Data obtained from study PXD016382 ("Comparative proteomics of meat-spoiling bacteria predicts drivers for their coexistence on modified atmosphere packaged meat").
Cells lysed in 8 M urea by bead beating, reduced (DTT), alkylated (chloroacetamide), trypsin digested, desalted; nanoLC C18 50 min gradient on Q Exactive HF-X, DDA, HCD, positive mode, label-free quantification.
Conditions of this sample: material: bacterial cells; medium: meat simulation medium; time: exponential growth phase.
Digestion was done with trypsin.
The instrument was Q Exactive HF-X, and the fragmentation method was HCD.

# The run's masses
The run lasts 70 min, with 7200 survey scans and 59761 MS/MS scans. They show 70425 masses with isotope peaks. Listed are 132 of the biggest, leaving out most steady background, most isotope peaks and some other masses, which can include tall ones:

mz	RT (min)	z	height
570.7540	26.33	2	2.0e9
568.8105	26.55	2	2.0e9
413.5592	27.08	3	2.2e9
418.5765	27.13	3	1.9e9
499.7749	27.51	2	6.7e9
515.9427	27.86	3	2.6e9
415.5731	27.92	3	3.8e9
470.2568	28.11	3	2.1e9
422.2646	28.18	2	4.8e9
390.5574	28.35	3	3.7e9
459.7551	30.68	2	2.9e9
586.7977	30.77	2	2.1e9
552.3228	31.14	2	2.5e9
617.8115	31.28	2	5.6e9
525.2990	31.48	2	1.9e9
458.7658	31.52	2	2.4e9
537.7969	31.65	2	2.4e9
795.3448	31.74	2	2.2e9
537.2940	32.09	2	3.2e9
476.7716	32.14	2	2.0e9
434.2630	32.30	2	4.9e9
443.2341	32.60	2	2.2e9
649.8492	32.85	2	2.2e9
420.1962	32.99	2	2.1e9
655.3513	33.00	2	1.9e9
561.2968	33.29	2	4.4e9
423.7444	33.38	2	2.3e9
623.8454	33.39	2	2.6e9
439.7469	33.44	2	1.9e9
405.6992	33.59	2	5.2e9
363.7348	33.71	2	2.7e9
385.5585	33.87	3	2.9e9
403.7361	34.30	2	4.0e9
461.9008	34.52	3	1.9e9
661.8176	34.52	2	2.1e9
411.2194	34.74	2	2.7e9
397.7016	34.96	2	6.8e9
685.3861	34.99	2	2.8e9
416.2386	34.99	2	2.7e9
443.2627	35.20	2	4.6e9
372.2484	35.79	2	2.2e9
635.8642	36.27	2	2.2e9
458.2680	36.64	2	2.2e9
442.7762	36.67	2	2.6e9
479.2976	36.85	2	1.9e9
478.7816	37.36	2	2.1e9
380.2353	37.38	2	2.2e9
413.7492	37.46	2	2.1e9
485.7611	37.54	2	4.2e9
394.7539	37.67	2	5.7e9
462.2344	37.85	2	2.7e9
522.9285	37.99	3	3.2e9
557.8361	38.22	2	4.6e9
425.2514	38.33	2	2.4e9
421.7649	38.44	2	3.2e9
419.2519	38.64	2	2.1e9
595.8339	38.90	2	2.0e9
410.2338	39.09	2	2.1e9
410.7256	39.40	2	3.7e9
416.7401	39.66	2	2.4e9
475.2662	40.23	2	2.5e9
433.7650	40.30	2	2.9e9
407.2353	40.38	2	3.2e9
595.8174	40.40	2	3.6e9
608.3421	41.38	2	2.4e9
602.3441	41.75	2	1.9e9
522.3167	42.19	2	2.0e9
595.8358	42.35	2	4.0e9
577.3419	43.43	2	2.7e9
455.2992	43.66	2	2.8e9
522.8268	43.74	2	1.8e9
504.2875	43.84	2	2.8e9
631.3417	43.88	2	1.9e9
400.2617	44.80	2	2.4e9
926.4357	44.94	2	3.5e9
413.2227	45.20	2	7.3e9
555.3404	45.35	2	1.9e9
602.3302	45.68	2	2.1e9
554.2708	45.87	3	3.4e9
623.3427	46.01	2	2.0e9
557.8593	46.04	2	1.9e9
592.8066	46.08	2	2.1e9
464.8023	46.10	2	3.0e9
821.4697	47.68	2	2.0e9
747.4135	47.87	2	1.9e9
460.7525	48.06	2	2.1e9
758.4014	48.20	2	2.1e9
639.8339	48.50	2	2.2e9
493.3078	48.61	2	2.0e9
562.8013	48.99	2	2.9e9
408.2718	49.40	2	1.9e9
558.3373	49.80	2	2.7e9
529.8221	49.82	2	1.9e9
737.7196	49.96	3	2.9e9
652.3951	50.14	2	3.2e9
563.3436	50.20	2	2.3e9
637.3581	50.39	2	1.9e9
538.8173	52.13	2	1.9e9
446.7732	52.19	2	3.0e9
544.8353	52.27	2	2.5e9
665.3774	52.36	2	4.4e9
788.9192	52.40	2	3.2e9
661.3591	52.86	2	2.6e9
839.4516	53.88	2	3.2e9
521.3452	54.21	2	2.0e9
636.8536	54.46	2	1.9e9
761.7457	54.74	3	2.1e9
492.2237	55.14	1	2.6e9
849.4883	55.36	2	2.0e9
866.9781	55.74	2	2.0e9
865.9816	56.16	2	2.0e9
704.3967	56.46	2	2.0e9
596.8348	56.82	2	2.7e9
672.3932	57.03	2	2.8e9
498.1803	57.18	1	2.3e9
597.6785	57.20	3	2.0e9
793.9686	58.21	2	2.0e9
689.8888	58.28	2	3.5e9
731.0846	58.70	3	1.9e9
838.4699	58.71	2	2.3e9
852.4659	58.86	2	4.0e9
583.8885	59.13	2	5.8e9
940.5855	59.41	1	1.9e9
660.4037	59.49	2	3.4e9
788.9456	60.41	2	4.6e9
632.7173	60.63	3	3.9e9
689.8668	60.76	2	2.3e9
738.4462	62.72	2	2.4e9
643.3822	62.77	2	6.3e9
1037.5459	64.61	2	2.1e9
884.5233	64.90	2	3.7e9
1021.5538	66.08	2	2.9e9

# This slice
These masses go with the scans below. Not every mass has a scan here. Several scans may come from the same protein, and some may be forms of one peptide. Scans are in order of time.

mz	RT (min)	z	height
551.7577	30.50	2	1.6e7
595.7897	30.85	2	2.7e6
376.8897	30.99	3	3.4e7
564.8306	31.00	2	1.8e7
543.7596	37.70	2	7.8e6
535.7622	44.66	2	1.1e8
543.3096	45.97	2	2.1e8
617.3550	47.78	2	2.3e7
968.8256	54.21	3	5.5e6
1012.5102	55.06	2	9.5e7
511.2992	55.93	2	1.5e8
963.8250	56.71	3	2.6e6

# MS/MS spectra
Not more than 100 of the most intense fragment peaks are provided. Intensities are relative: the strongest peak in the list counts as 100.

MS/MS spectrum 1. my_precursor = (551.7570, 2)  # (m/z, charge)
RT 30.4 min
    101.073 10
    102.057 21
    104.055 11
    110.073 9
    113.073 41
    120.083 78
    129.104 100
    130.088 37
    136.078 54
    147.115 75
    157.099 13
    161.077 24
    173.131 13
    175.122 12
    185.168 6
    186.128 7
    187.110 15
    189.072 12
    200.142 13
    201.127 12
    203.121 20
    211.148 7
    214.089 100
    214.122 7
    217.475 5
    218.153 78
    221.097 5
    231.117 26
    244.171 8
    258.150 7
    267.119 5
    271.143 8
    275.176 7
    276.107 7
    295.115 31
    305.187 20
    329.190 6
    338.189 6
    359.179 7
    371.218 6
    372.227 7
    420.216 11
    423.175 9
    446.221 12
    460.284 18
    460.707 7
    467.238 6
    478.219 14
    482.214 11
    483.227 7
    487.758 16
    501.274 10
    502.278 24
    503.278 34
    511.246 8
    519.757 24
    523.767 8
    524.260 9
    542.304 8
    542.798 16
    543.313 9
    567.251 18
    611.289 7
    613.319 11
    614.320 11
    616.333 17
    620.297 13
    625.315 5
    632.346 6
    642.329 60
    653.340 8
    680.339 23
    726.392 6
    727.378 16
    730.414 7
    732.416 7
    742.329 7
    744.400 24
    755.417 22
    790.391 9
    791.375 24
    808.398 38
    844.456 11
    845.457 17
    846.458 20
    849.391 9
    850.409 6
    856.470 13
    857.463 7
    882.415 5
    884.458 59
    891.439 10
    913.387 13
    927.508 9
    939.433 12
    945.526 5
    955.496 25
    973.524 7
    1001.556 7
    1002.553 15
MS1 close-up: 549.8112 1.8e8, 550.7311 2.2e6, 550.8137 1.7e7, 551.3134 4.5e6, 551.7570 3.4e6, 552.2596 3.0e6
First choice: FM[Oxidation]QLM[Oxidation]DSAK
Assignment confidence: 99%
Source protein: Carbamoyl phosphate synthase small chain (pyrAA, A0A1D2JX70)
Identified fragments: 101.073 immonium Q, 104.055 immonium M, 120.083 immonium F, 129.104 y_1-18, 130.088 y_1-17, 147.115 y_1, 200.142 y_2-18, 201.127 y_2-17, 218.153 y_2, 231.117 b_2-64, 267.119 a_2, 295.115 b_2, 305.187 y_3, 359.179 b_3-64, 420.216 y_4, 423.175 b_3, 446.221 y_8-64(2+), 478.219 y_8(2+), 519.757 precursor-64(2+), 567.251 y_5, 680.339 y_6, 744.400 y_7-64, 790.391 y_7-18, 791.375 y_7-17, 808.398 y_7, 891.439 y_8-64
Another precursor seems to contribute: RIEAGDLEAK, 2+, precursor 551.31. Ions: 460.284 y_4, 642.329 b_6, 755.417 b_7, 884.458 b_8, 955.496 b_9

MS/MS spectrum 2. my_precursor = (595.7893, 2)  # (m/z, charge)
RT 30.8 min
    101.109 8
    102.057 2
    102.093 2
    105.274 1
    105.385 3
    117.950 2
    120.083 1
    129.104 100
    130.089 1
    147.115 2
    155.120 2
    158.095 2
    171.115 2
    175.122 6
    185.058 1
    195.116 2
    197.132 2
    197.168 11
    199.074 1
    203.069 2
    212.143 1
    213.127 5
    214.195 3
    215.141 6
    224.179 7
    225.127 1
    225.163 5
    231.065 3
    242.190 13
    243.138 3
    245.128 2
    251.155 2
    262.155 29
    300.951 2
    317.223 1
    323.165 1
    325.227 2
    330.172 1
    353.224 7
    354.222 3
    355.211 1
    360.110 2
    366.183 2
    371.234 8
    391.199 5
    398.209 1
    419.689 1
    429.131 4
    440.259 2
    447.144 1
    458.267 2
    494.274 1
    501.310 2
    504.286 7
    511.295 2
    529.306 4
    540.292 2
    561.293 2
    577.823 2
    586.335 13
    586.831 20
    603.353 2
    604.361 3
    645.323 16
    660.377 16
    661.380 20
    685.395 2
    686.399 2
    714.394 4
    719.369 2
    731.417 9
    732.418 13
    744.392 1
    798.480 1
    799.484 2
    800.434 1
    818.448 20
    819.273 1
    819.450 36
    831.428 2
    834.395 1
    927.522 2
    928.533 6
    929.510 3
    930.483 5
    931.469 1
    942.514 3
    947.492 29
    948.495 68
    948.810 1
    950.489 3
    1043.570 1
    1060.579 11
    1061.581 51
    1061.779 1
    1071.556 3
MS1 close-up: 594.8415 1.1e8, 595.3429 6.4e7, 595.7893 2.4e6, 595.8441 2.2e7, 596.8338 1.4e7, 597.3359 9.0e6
First choice: ELNDGTN[Deamidated]EGLK
Assignment confidence: 70%
Runners-up: other - 30%
Source protein: Carbamoyl phosphate synthase small chain (pyrAA, A0A1D2JX70), if the peptide is right
Identified fragments: 101.109 immonium K, 102.057 a_1, 129.104 y_1-18, 130.089 y_1-17, 147.115 y_1, 215.141 a_2, 225.127 b_2-18, 242.190 y_2-18, 243.138 b_2, 317.223 y_3, 323.165 y_6-17(2+), 561.293 y_5, 645.323 y_6-17, 719.369 y_7, 834.395 y_8

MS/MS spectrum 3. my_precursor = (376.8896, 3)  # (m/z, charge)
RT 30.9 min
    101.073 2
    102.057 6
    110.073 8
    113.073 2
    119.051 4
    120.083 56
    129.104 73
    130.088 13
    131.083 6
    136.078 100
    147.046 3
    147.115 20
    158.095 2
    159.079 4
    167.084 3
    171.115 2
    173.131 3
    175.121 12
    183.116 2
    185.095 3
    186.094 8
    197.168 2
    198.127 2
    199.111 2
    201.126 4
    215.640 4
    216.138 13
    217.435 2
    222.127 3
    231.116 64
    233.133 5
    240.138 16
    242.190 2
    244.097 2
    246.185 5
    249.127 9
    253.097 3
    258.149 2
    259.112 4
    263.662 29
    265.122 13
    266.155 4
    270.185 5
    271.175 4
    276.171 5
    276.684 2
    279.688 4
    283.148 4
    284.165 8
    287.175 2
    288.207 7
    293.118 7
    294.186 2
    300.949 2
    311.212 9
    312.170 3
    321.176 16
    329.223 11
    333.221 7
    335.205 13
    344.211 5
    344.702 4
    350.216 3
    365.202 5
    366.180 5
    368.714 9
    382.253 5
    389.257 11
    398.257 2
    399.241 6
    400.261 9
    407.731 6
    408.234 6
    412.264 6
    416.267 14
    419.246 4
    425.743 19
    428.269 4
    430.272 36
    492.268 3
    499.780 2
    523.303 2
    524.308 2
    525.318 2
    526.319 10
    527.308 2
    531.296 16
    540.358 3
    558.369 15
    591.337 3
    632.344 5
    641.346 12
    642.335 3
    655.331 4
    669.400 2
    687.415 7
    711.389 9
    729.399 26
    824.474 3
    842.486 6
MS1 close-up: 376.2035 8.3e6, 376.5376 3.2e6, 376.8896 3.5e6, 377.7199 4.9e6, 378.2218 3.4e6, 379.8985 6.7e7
First choice: ASKLPTDQIR
Assignment confidence: 90%
Source protein: Carbamoyl phosphate synthase small chain (pyrAA, A0A1D2JX70)
Identified fragments: 101.073 immonium Q, 131.083 a_2, 158.095 y_1-17, 159.079 b_2, 175.121 y_1, 266.155 y_4(2+), 287.175 b_3, 288.207 y_2, 365.202 y_6(2+), 382.253 b_4-18, 398.257 y_3-18, 399.241 y_3-17, 400.261 b_4, 416.267 y_3, 531.296 y_4, 632.344 y_5, 711.389 y_6-18, 729.399 y_6, 824.474 y_7-18, 842.486 y_7

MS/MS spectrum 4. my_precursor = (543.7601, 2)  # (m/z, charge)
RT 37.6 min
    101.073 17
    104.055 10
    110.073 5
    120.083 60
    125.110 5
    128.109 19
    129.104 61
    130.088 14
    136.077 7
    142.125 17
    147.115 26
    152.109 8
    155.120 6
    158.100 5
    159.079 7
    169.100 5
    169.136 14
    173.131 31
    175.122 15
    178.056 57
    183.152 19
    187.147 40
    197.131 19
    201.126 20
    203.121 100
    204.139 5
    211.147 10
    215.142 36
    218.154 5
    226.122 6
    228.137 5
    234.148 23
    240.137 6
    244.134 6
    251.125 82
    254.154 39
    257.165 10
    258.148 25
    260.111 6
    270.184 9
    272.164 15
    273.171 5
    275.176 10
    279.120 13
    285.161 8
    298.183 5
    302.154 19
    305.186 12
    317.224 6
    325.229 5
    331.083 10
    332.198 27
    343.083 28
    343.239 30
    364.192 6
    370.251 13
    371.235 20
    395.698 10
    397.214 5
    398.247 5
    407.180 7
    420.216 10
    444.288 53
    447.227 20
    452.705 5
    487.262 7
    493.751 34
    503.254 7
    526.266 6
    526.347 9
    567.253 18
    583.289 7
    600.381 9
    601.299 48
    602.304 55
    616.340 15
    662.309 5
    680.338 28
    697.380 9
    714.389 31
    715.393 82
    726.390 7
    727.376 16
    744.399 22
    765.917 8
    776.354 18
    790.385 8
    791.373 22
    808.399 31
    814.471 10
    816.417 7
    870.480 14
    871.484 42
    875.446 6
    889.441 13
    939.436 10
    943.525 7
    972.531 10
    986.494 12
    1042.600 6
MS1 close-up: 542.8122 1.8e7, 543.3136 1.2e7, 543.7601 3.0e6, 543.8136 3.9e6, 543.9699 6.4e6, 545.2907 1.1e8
Compared with scan 1, this peptide measures about 15.99 Da lighter. The peaks in common include that scan's y_1, y_2, y_3, y_4, y_5, y_6 and y_7. Shifted by that mass: that scan's b_2 to 279.120, b_3 to 407.180.
First choice: FMQLM[Oxidation]DSAK
Assignment confidence: 99%
Source protein: Carbamoyl phosphate synthase small chain (pyrAA, A0A1D2JX70)
Identified fragments: 101.073 immonium Q, 104.055 immonium M, 120.083 immonium F, 129.104 y_1-18, 130.088 y_1-17, 147.115 y_1, 201.126 y_2-17, 218.154 y_2, 251.125 a_2, 279.120 b_2, 305.186 y_3, 395.698 y_7-18(2+), 407.180 b_3, 420.216 y_4, 503.254 y_5-64, 567.253 y_5, 616.340 y_6-64, 680.338 y_6, 744.399 y_7-64, 790.385 y_7-18, 791.373 y_7-17, 808.399 y_7, 875.446 y_8-64, 939.436 y_8

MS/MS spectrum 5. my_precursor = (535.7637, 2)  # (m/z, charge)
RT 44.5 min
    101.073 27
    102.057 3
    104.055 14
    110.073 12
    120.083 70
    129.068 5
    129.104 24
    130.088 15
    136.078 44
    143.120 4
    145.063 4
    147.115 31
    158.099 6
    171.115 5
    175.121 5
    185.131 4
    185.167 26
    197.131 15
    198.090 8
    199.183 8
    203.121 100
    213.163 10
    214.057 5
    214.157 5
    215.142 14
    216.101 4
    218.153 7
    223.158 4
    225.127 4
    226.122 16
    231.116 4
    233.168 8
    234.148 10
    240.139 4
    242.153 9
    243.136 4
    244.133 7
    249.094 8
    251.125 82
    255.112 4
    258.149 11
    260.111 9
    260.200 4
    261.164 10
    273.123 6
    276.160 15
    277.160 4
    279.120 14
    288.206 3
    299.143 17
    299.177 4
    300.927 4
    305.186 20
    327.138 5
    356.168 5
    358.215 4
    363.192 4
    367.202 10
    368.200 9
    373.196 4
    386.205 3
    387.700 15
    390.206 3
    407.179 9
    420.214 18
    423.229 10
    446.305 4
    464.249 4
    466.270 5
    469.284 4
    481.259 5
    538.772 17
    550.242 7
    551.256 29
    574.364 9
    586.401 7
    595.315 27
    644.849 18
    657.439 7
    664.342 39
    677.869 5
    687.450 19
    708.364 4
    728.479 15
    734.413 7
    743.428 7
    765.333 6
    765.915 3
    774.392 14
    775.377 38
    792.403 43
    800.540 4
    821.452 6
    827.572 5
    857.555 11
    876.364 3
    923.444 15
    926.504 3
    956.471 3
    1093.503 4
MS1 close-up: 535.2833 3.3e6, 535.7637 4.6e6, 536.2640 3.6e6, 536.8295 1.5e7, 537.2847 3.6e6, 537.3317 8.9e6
Against scan 4, the neutral mass is about 15.99 Da lighter. The peaks in common include scan 4's b_2, b_3, y_1, y_2, y_3 and y_4. Moved by the same mass: scan 4's y_5 to 551.256, y_6 to 664.342, y_7 to 792.403, y_8 to 923.444.
First choice: FMQLMDSAK
Assignment confidence: 99%
Source protein: Carbamoyl phosphate synthase small chain (pyrAA, A0A1D2JX70)
Identified fragments: 101.073 immonium Q, 104.055 immonium M, 120.083 immonium F, 129.104 y_1-18, 130.088 y_1-17, 147.115 y_1, 218.153 y_2, 251.125 a_2, 279.120 b_2, 305.186 y_3, 373.196 internal MQL, 387.700 y_7-18(2+), 407.179 b_3, 420.214 y_4, 551.256 y_5, 664.342 y_6, 774.392 y_7-18, 775.377 y_7-17, 792.403 y_7, 923.444 y_8

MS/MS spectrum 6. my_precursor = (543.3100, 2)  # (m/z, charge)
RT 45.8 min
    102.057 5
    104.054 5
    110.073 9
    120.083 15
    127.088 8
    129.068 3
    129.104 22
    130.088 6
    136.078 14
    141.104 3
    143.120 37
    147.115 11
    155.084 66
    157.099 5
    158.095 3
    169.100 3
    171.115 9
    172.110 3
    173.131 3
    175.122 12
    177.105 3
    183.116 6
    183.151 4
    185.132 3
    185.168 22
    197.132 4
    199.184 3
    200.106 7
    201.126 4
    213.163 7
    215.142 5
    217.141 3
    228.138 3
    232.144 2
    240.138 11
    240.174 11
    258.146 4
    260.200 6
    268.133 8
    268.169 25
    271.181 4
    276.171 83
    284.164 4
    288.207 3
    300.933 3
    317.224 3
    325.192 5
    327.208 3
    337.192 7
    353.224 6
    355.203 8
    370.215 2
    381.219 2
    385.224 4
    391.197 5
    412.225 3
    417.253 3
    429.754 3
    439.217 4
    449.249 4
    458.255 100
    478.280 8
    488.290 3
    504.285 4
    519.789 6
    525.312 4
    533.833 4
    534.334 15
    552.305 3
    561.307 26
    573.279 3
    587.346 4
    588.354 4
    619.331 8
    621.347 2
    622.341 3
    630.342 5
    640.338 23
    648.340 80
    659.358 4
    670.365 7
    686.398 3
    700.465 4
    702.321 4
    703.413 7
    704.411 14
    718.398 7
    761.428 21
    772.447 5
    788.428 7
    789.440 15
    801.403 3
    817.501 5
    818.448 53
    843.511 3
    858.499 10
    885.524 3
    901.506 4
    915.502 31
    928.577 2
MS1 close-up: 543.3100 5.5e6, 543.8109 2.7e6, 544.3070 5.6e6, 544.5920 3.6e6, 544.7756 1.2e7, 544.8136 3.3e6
First choice: GIPGISGIDTR
Assignment confidence: 99%
Source protein: Carbamoyl phosphate synthase small chain (pyrAA, A0A1D2JX70)
Identified fragments: 127.088 internal PG-28, 143.120 a_2, 155.084 internal PG, 158.095 y_1-17, 171.115 b_2, 173.131 internal IS-28, 175.122 y_1, 183.116 internal IS-18, 201.126 internal IS, 240.174 a_3, 268.169 b_3, 276.171 y_2, 325.192 b_4, 355.203 internal PGIS, 381.219 y_7(2+), 391.197 y_3, 412.225 internal PGISG, 449.249 y_9-18(2+), 458.255 y_9(2+), 504.285 y_4, 525.312 b_6, 561.307 y_5, 648.340 y_6, 761.428 y_7, 818.448 y_8, 915.502 y_9
Another precursor seems to contribute: AGAVAVMALER, 2+, precursor 544.31. Ions: 129.068 b_2, 200.106 b_3, 370.215 b_5, 417.253 y_3, 488.290 y_4, 619.331 y_5, 718.398 y_6, 789.440 y_7

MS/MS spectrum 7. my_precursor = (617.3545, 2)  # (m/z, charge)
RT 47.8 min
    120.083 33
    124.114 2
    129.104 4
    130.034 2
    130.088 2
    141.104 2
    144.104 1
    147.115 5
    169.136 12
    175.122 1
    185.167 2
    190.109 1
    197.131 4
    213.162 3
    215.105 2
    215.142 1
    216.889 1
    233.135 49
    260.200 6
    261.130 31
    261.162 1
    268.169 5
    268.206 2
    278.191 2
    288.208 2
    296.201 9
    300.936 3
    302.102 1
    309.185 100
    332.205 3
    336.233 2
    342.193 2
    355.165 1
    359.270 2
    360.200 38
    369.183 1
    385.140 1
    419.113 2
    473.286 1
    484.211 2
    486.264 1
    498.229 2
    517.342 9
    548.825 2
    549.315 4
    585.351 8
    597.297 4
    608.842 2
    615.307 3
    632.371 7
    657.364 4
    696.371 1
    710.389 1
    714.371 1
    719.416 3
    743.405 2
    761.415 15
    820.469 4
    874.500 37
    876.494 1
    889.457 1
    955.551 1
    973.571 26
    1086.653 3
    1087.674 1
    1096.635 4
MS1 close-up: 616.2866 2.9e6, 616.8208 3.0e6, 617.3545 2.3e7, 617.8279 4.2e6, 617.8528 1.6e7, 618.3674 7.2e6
First choice: M[Oxidation]LVLEDGTVLK
Assignment confidence: 90%
Source protein: Carbamoyl phosphate synthase small chain (pyrAA, A0A1D2JX70)
Identified fragments: 129.104 y_1-18, 130.088 y_1-17, 147.115 y_1, 185.167 internal LV-28, 197.131 b_2-64, 213.162 internal LV, 233.135 a_2, 260.200 y_2, 261.130 b_2, 296.201 b_3-64, 332.205 a_3, 342.193 b_3-18, 359.270 y_3, 360.200 b_3, 473.286 b_4, 517.342 y_5, 585.351 precursor-64(2+), 608.842 precursor-17(2+), 632.371 y_6, 743.405 y_7-18, 761.415 y_7, 874.500 y_8, 955.551 y_9-18, 973.571 y_9, 1086.653 y_10
Another precursor seems to contribute: EGDITGLPTGFK, 2+, precursor 617.83. Ions: 302.102 b_3, 549.315 y_5, 719.416 y_7, 820.469 y_8

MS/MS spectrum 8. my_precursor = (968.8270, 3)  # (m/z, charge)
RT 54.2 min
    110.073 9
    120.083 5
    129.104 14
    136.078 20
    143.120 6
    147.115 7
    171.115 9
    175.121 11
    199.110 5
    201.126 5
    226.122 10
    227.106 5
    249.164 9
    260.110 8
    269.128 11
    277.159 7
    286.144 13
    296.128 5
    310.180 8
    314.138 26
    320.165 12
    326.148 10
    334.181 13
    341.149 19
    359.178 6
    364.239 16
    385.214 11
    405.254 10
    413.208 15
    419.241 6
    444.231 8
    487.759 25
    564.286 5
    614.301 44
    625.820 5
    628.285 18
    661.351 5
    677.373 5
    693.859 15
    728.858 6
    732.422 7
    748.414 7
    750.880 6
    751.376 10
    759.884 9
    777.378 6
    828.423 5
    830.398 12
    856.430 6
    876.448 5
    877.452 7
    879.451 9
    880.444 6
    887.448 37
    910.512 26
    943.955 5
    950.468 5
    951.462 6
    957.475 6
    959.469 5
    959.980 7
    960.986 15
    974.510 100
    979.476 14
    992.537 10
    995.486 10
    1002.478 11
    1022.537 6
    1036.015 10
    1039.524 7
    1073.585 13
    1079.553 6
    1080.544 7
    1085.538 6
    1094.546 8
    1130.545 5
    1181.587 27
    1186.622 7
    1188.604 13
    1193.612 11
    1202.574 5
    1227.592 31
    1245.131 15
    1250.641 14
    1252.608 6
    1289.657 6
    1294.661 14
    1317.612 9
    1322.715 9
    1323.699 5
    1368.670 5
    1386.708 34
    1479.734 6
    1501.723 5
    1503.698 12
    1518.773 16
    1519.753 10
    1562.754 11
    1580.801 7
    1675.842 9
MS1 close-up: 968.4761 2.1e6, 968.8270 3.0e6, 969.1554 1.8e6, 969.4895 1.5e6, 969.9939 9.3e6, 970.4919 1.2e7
First choice: LLHPDGVM[Oxidation]LSNGPGNPTDVPEALEM[Oxidation]IR
Assignment confidence: 99%
Source protein: Carbamoyl phosphate synthase small chain (pyrAA, A0A1D2JX70)
Identified fragments: 110.073 immonium H, 175.121 y_1, 269.128 internal NGP, 296.128 internal PTD-18, 314.138 internal PTD, 326.148 internal NGPG, 364.239 b_3, 413.208 internal PTDV, 487.759 y_8(2+), 564.286 y_4, 625.820 b_12(2+), 677.373 y_5, 693.859 y_12(2+), 732.422 b_7, 748.414 y_6, 750.880 y_13(2+), 751.376 b_15-17(2+), 759.884 b_15(2+), 856.430 y_16(2+), 877.452 y_7, 879.451 b_8, 910.512 y_8-64, 957.475 y_8-17, 974.510 y_8, 992.537 b_9, 1073.585 y_9, 1188.604 y_10, 1193.612 b_11, 1250.641 b_12, 1289.657 y_11, 1322.715 y_12-64, 1386.708 y_12, 1501.723 b_15-17
Another precursor seems to contribute: GLDISNVSHVYNFDIPQDPESYVHR, 3+, precursor 967.81. Ions: 171.115 b_2, 286.144 b_3, 661.351 y_5, 887.448 y_7, 1002.478 y_8, 1022.537 b_10, 1227.592 y_10

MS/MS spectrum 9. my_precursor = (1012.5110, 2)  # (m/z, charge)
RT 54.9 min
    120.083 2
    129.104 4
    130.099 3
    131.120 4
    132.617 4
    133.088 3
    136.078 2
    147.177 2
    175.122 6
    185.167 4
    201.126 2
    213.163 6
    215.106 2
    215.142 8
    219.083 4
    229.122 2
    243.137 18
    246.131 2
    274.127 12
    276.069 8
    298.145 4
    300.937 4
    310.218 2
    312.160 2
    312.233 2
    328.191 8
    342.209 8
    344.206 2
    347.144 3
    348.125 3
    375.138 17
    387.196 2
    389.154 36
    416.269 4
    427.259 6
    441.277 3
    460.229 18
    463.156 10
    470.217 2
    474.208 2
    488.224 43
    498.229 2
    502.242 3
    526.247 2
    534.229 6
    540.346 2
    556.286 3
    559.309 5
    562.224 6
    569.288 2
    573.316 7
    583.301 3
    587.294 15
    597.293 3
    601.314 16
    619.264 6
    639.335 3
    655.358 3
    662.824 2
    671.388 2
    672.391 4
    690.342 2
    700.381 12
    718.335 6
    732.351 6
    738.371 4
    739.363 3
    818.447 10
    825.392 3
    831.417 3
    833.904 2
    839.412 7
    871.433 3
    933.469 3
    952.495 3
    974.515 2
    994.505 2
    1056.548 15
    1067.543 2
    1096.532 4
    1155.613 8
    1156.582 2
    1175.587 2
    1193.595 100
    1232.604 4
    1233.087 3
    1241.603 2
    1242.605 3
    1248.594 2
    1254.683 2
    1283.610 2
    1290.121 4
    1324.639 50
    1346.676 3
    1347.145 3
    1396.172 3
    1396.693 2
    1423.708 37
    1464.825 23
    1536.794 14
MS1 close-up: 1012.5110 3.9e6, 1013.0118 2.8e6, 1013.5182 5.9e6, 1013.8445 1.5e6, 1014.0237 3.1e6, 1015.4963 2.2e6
First choice: LC[Carbamidomethyl]DVIVMPYDTTAEQIR
Assignment confidence: 99%
Source protein: Carbamoyl phosphate synthase small chain (pyrAA, A0A1D2JX70)
Identified fragments: 136.078 immonium Y, 175.122 y_1, 185.167 internal VI-28, 213.163 internal VI, 215.106 internal DV, 246.131 a_2, 274.127 b_2, 276.069 internal C[Carbamidomethyl]D, 312.233 internal VIV, 328.191 internal DVI, 344.206 internal IVM, 375.138 internal C[Carbamidomethyl]DV, 389.154 b_3, 416.269 y_3, 427.259 internal DVIV, 460.229 a_4, 470.217 b_4-18, 488.224 b_4, 573.316 a_5, 583.301 b_5-18, 601.314 b_5, 662.824 y_11(2+), 700.381 b_6, 818.447 y_7, 831.417 b_7, 933.469 y_8, 1096.532 y_9, 1175.587 y_10-18, 1193.595 y_10, 1324.639 y_11, 1423.708 y_12, 1536.794 y_13

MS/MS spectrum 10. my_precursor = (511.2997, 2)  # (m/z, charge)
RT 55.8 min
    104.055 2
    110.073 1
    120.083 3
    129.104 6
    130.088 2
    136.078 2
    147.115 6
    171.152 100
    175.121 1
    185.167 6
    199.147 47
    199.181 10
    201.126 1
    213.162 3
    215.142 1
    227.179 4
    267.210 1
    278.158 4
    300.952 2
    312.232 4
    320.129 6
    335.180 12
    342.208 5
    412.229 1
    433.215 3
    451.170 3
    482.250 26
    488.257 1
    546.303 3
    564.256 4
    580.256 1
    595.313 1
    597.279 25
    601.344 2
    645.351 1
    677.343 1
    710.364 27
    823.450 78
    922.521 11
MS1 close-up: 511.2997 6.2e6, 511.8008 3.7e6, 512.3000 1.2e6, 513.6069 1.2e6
First choice: VVLIDFGMK
Assignment confidence: 99%
Source protein: Carbamoyl phosphate synthase small chain (pyrAA, A0A1D2JX70)
Identified fragments: 104.055 immonium M, 120.083 immonium F, 129.104 y_1-18, 130.088 y_1-17, 147.115 y_1, 171.152 a_2, 185.167 internal VL-28, 199.147 b_2, 199.181 internal LI-28, 213.162 internal VL, 227.179 internal LI, 278.158 y_2, 312.232 b_3, 320.129 internal DFG, 335.180 y_3, 342.208 internal LID, 412.229 y_7(2+), 433.215 internal IDFG, 451.170 internal DFGM, 482.250 y_4, 580.256 y_5-17, 597.279 y_5, 710.364 y_6, 823.450 y_7, 922.521 y_8

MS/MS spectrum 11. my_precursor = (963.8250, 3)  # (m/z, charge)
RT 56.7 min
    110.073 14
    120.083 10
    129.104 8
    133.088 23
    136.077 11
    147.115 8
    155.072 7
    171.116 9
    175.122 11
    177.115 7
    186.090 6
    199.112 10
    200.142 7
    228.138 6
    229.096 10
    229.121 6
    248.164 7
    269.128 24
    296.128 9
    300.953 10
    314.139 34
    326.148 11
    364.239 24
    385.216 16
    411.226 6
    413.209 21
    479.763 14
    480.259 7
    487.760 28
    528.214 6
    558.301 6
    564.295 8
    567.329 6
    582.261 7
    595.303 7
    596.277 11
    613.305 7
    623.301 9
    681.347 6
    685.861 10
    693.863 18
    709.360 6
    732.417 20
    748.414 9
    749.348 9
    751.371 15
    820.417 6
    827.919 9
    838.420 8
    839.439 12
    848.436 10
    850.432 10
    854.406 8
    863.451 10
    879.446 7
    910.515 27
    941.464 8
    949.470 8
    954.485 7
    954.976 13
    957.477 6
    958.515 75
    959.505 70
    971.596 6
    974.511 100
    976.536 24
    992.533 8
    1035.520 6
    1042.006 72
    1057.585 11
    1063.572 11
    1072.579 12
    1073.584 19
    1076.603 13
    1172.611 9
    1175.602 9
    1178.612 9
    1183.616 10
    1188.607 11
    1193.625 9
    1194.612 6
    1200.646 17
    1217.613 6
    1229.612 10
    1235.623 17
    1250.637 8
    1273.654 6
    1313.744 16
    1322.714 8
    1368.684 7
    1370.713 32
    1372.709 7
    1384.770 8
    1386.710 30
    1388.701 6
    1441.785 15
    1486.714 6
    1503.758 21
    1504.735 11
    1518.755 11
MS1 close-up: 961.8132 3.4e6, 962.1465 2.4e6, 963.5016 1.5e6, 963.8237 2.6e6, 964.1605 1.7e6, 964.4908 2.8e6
Compared with scan 8, the neutral mass is about 15.01 Da lighter. The peaks in common include scan 8's y_4, y_6, y_8, y_8(2+), y_9, y_10, y_12 and y_12(2+).
First choice: LLHPDGVMLSNGPGN[Deamidated]PTDVPEALEM[Oxidation]IR
Assignment confidence: 85%
Runners-up: other - 15%
Source protein: Carbamoyl phosphate synthase small chain (pyrAA, A0A1D2JX70)
Identified fragments: 110.073 immonium H, 175.122 y_1, 269.128 internal NGP, 296.128 internal N[Deamidated]PT-18, 314.139 internal N[Deamidated]PT, 326.148 internal NGPG, 364.239 b_3, 411.226 internal PEAL, 413.209 internal PTDV, 479.763 b_9-18(2+), 487.760 y_8(2+), 558.301 b_5-18, 564.295 y_4, 685.861 b_14-18(2+), 693.863 y_12(2+), 732.417 b_7, 748.414 y_6, 751.371 y_13(2+), 863.451 b_8, 910.515 y_8-64, 949.470 b_19-18(2+), 957.477 y_8-17, 958.515 b_9-18, 974.511 y_8, 976.536 b_9, 1063.572 b_10, 1073.584 y_9, 1188.607 y_10, 1217.613 b_12-17, 1322.714 y_12-64, 1368.684 y_12-18, 1370.713 b_14-18, 1386.710 y_12, 1388.701 b_14, 1486.714 b_15-17, 1503.758 b_15

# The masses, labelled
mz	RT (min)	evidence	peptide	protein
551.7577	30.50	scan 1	FM[Oxidation]QLM[Oxidation]DSAK	pyrAA
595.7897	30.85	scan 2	ELNDGTN[Deamidated]EGLK (uncertain)	pyrAA, if the peptide is right
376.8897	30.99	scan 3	ASKLPTDQIR	pyrAA
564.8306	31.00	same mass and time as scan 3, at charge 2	ASKLPTDQIR	pyrAA
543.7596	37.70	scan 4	FMQLM[Oxidation]DSAK	pyrAA
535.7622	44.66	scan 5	FMQLMDSAK	pyrAA
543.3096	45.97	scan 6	GIPGISGIDTR	pyrAA
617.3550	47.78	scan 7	M[Oxidation]LVLEDGTVLK	pyrAA
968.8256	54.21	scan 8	LLHPDGVM[Oxidation]LSNGPGNPTDVPEALEM[Oxidation]IR	pyrAA
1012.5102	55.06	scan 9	LC[Carbamidomethyl]DVIVMPYDTTAEQIR	pyrAA
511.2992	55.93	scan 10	VVLIDFGMK	pyrAA
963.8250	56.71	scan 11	LLHPDGVMLSNGPGN[Deamidated]PTDVPEALEM[Oxidation]IR	pyrAA

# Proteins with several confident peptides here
- Scans 1, 3, 4, 5, 6, 7, 8, 9, 10 and 11: 7 peptides of Carbamoyl phosphate synthase small chain (pyrAA, A0A1D2JX70). These scans cover residues 5-15, 105-115, 147-156, 173-181, 192-235 and 349-357 of its 363 residues. Scan 2 may belong here too.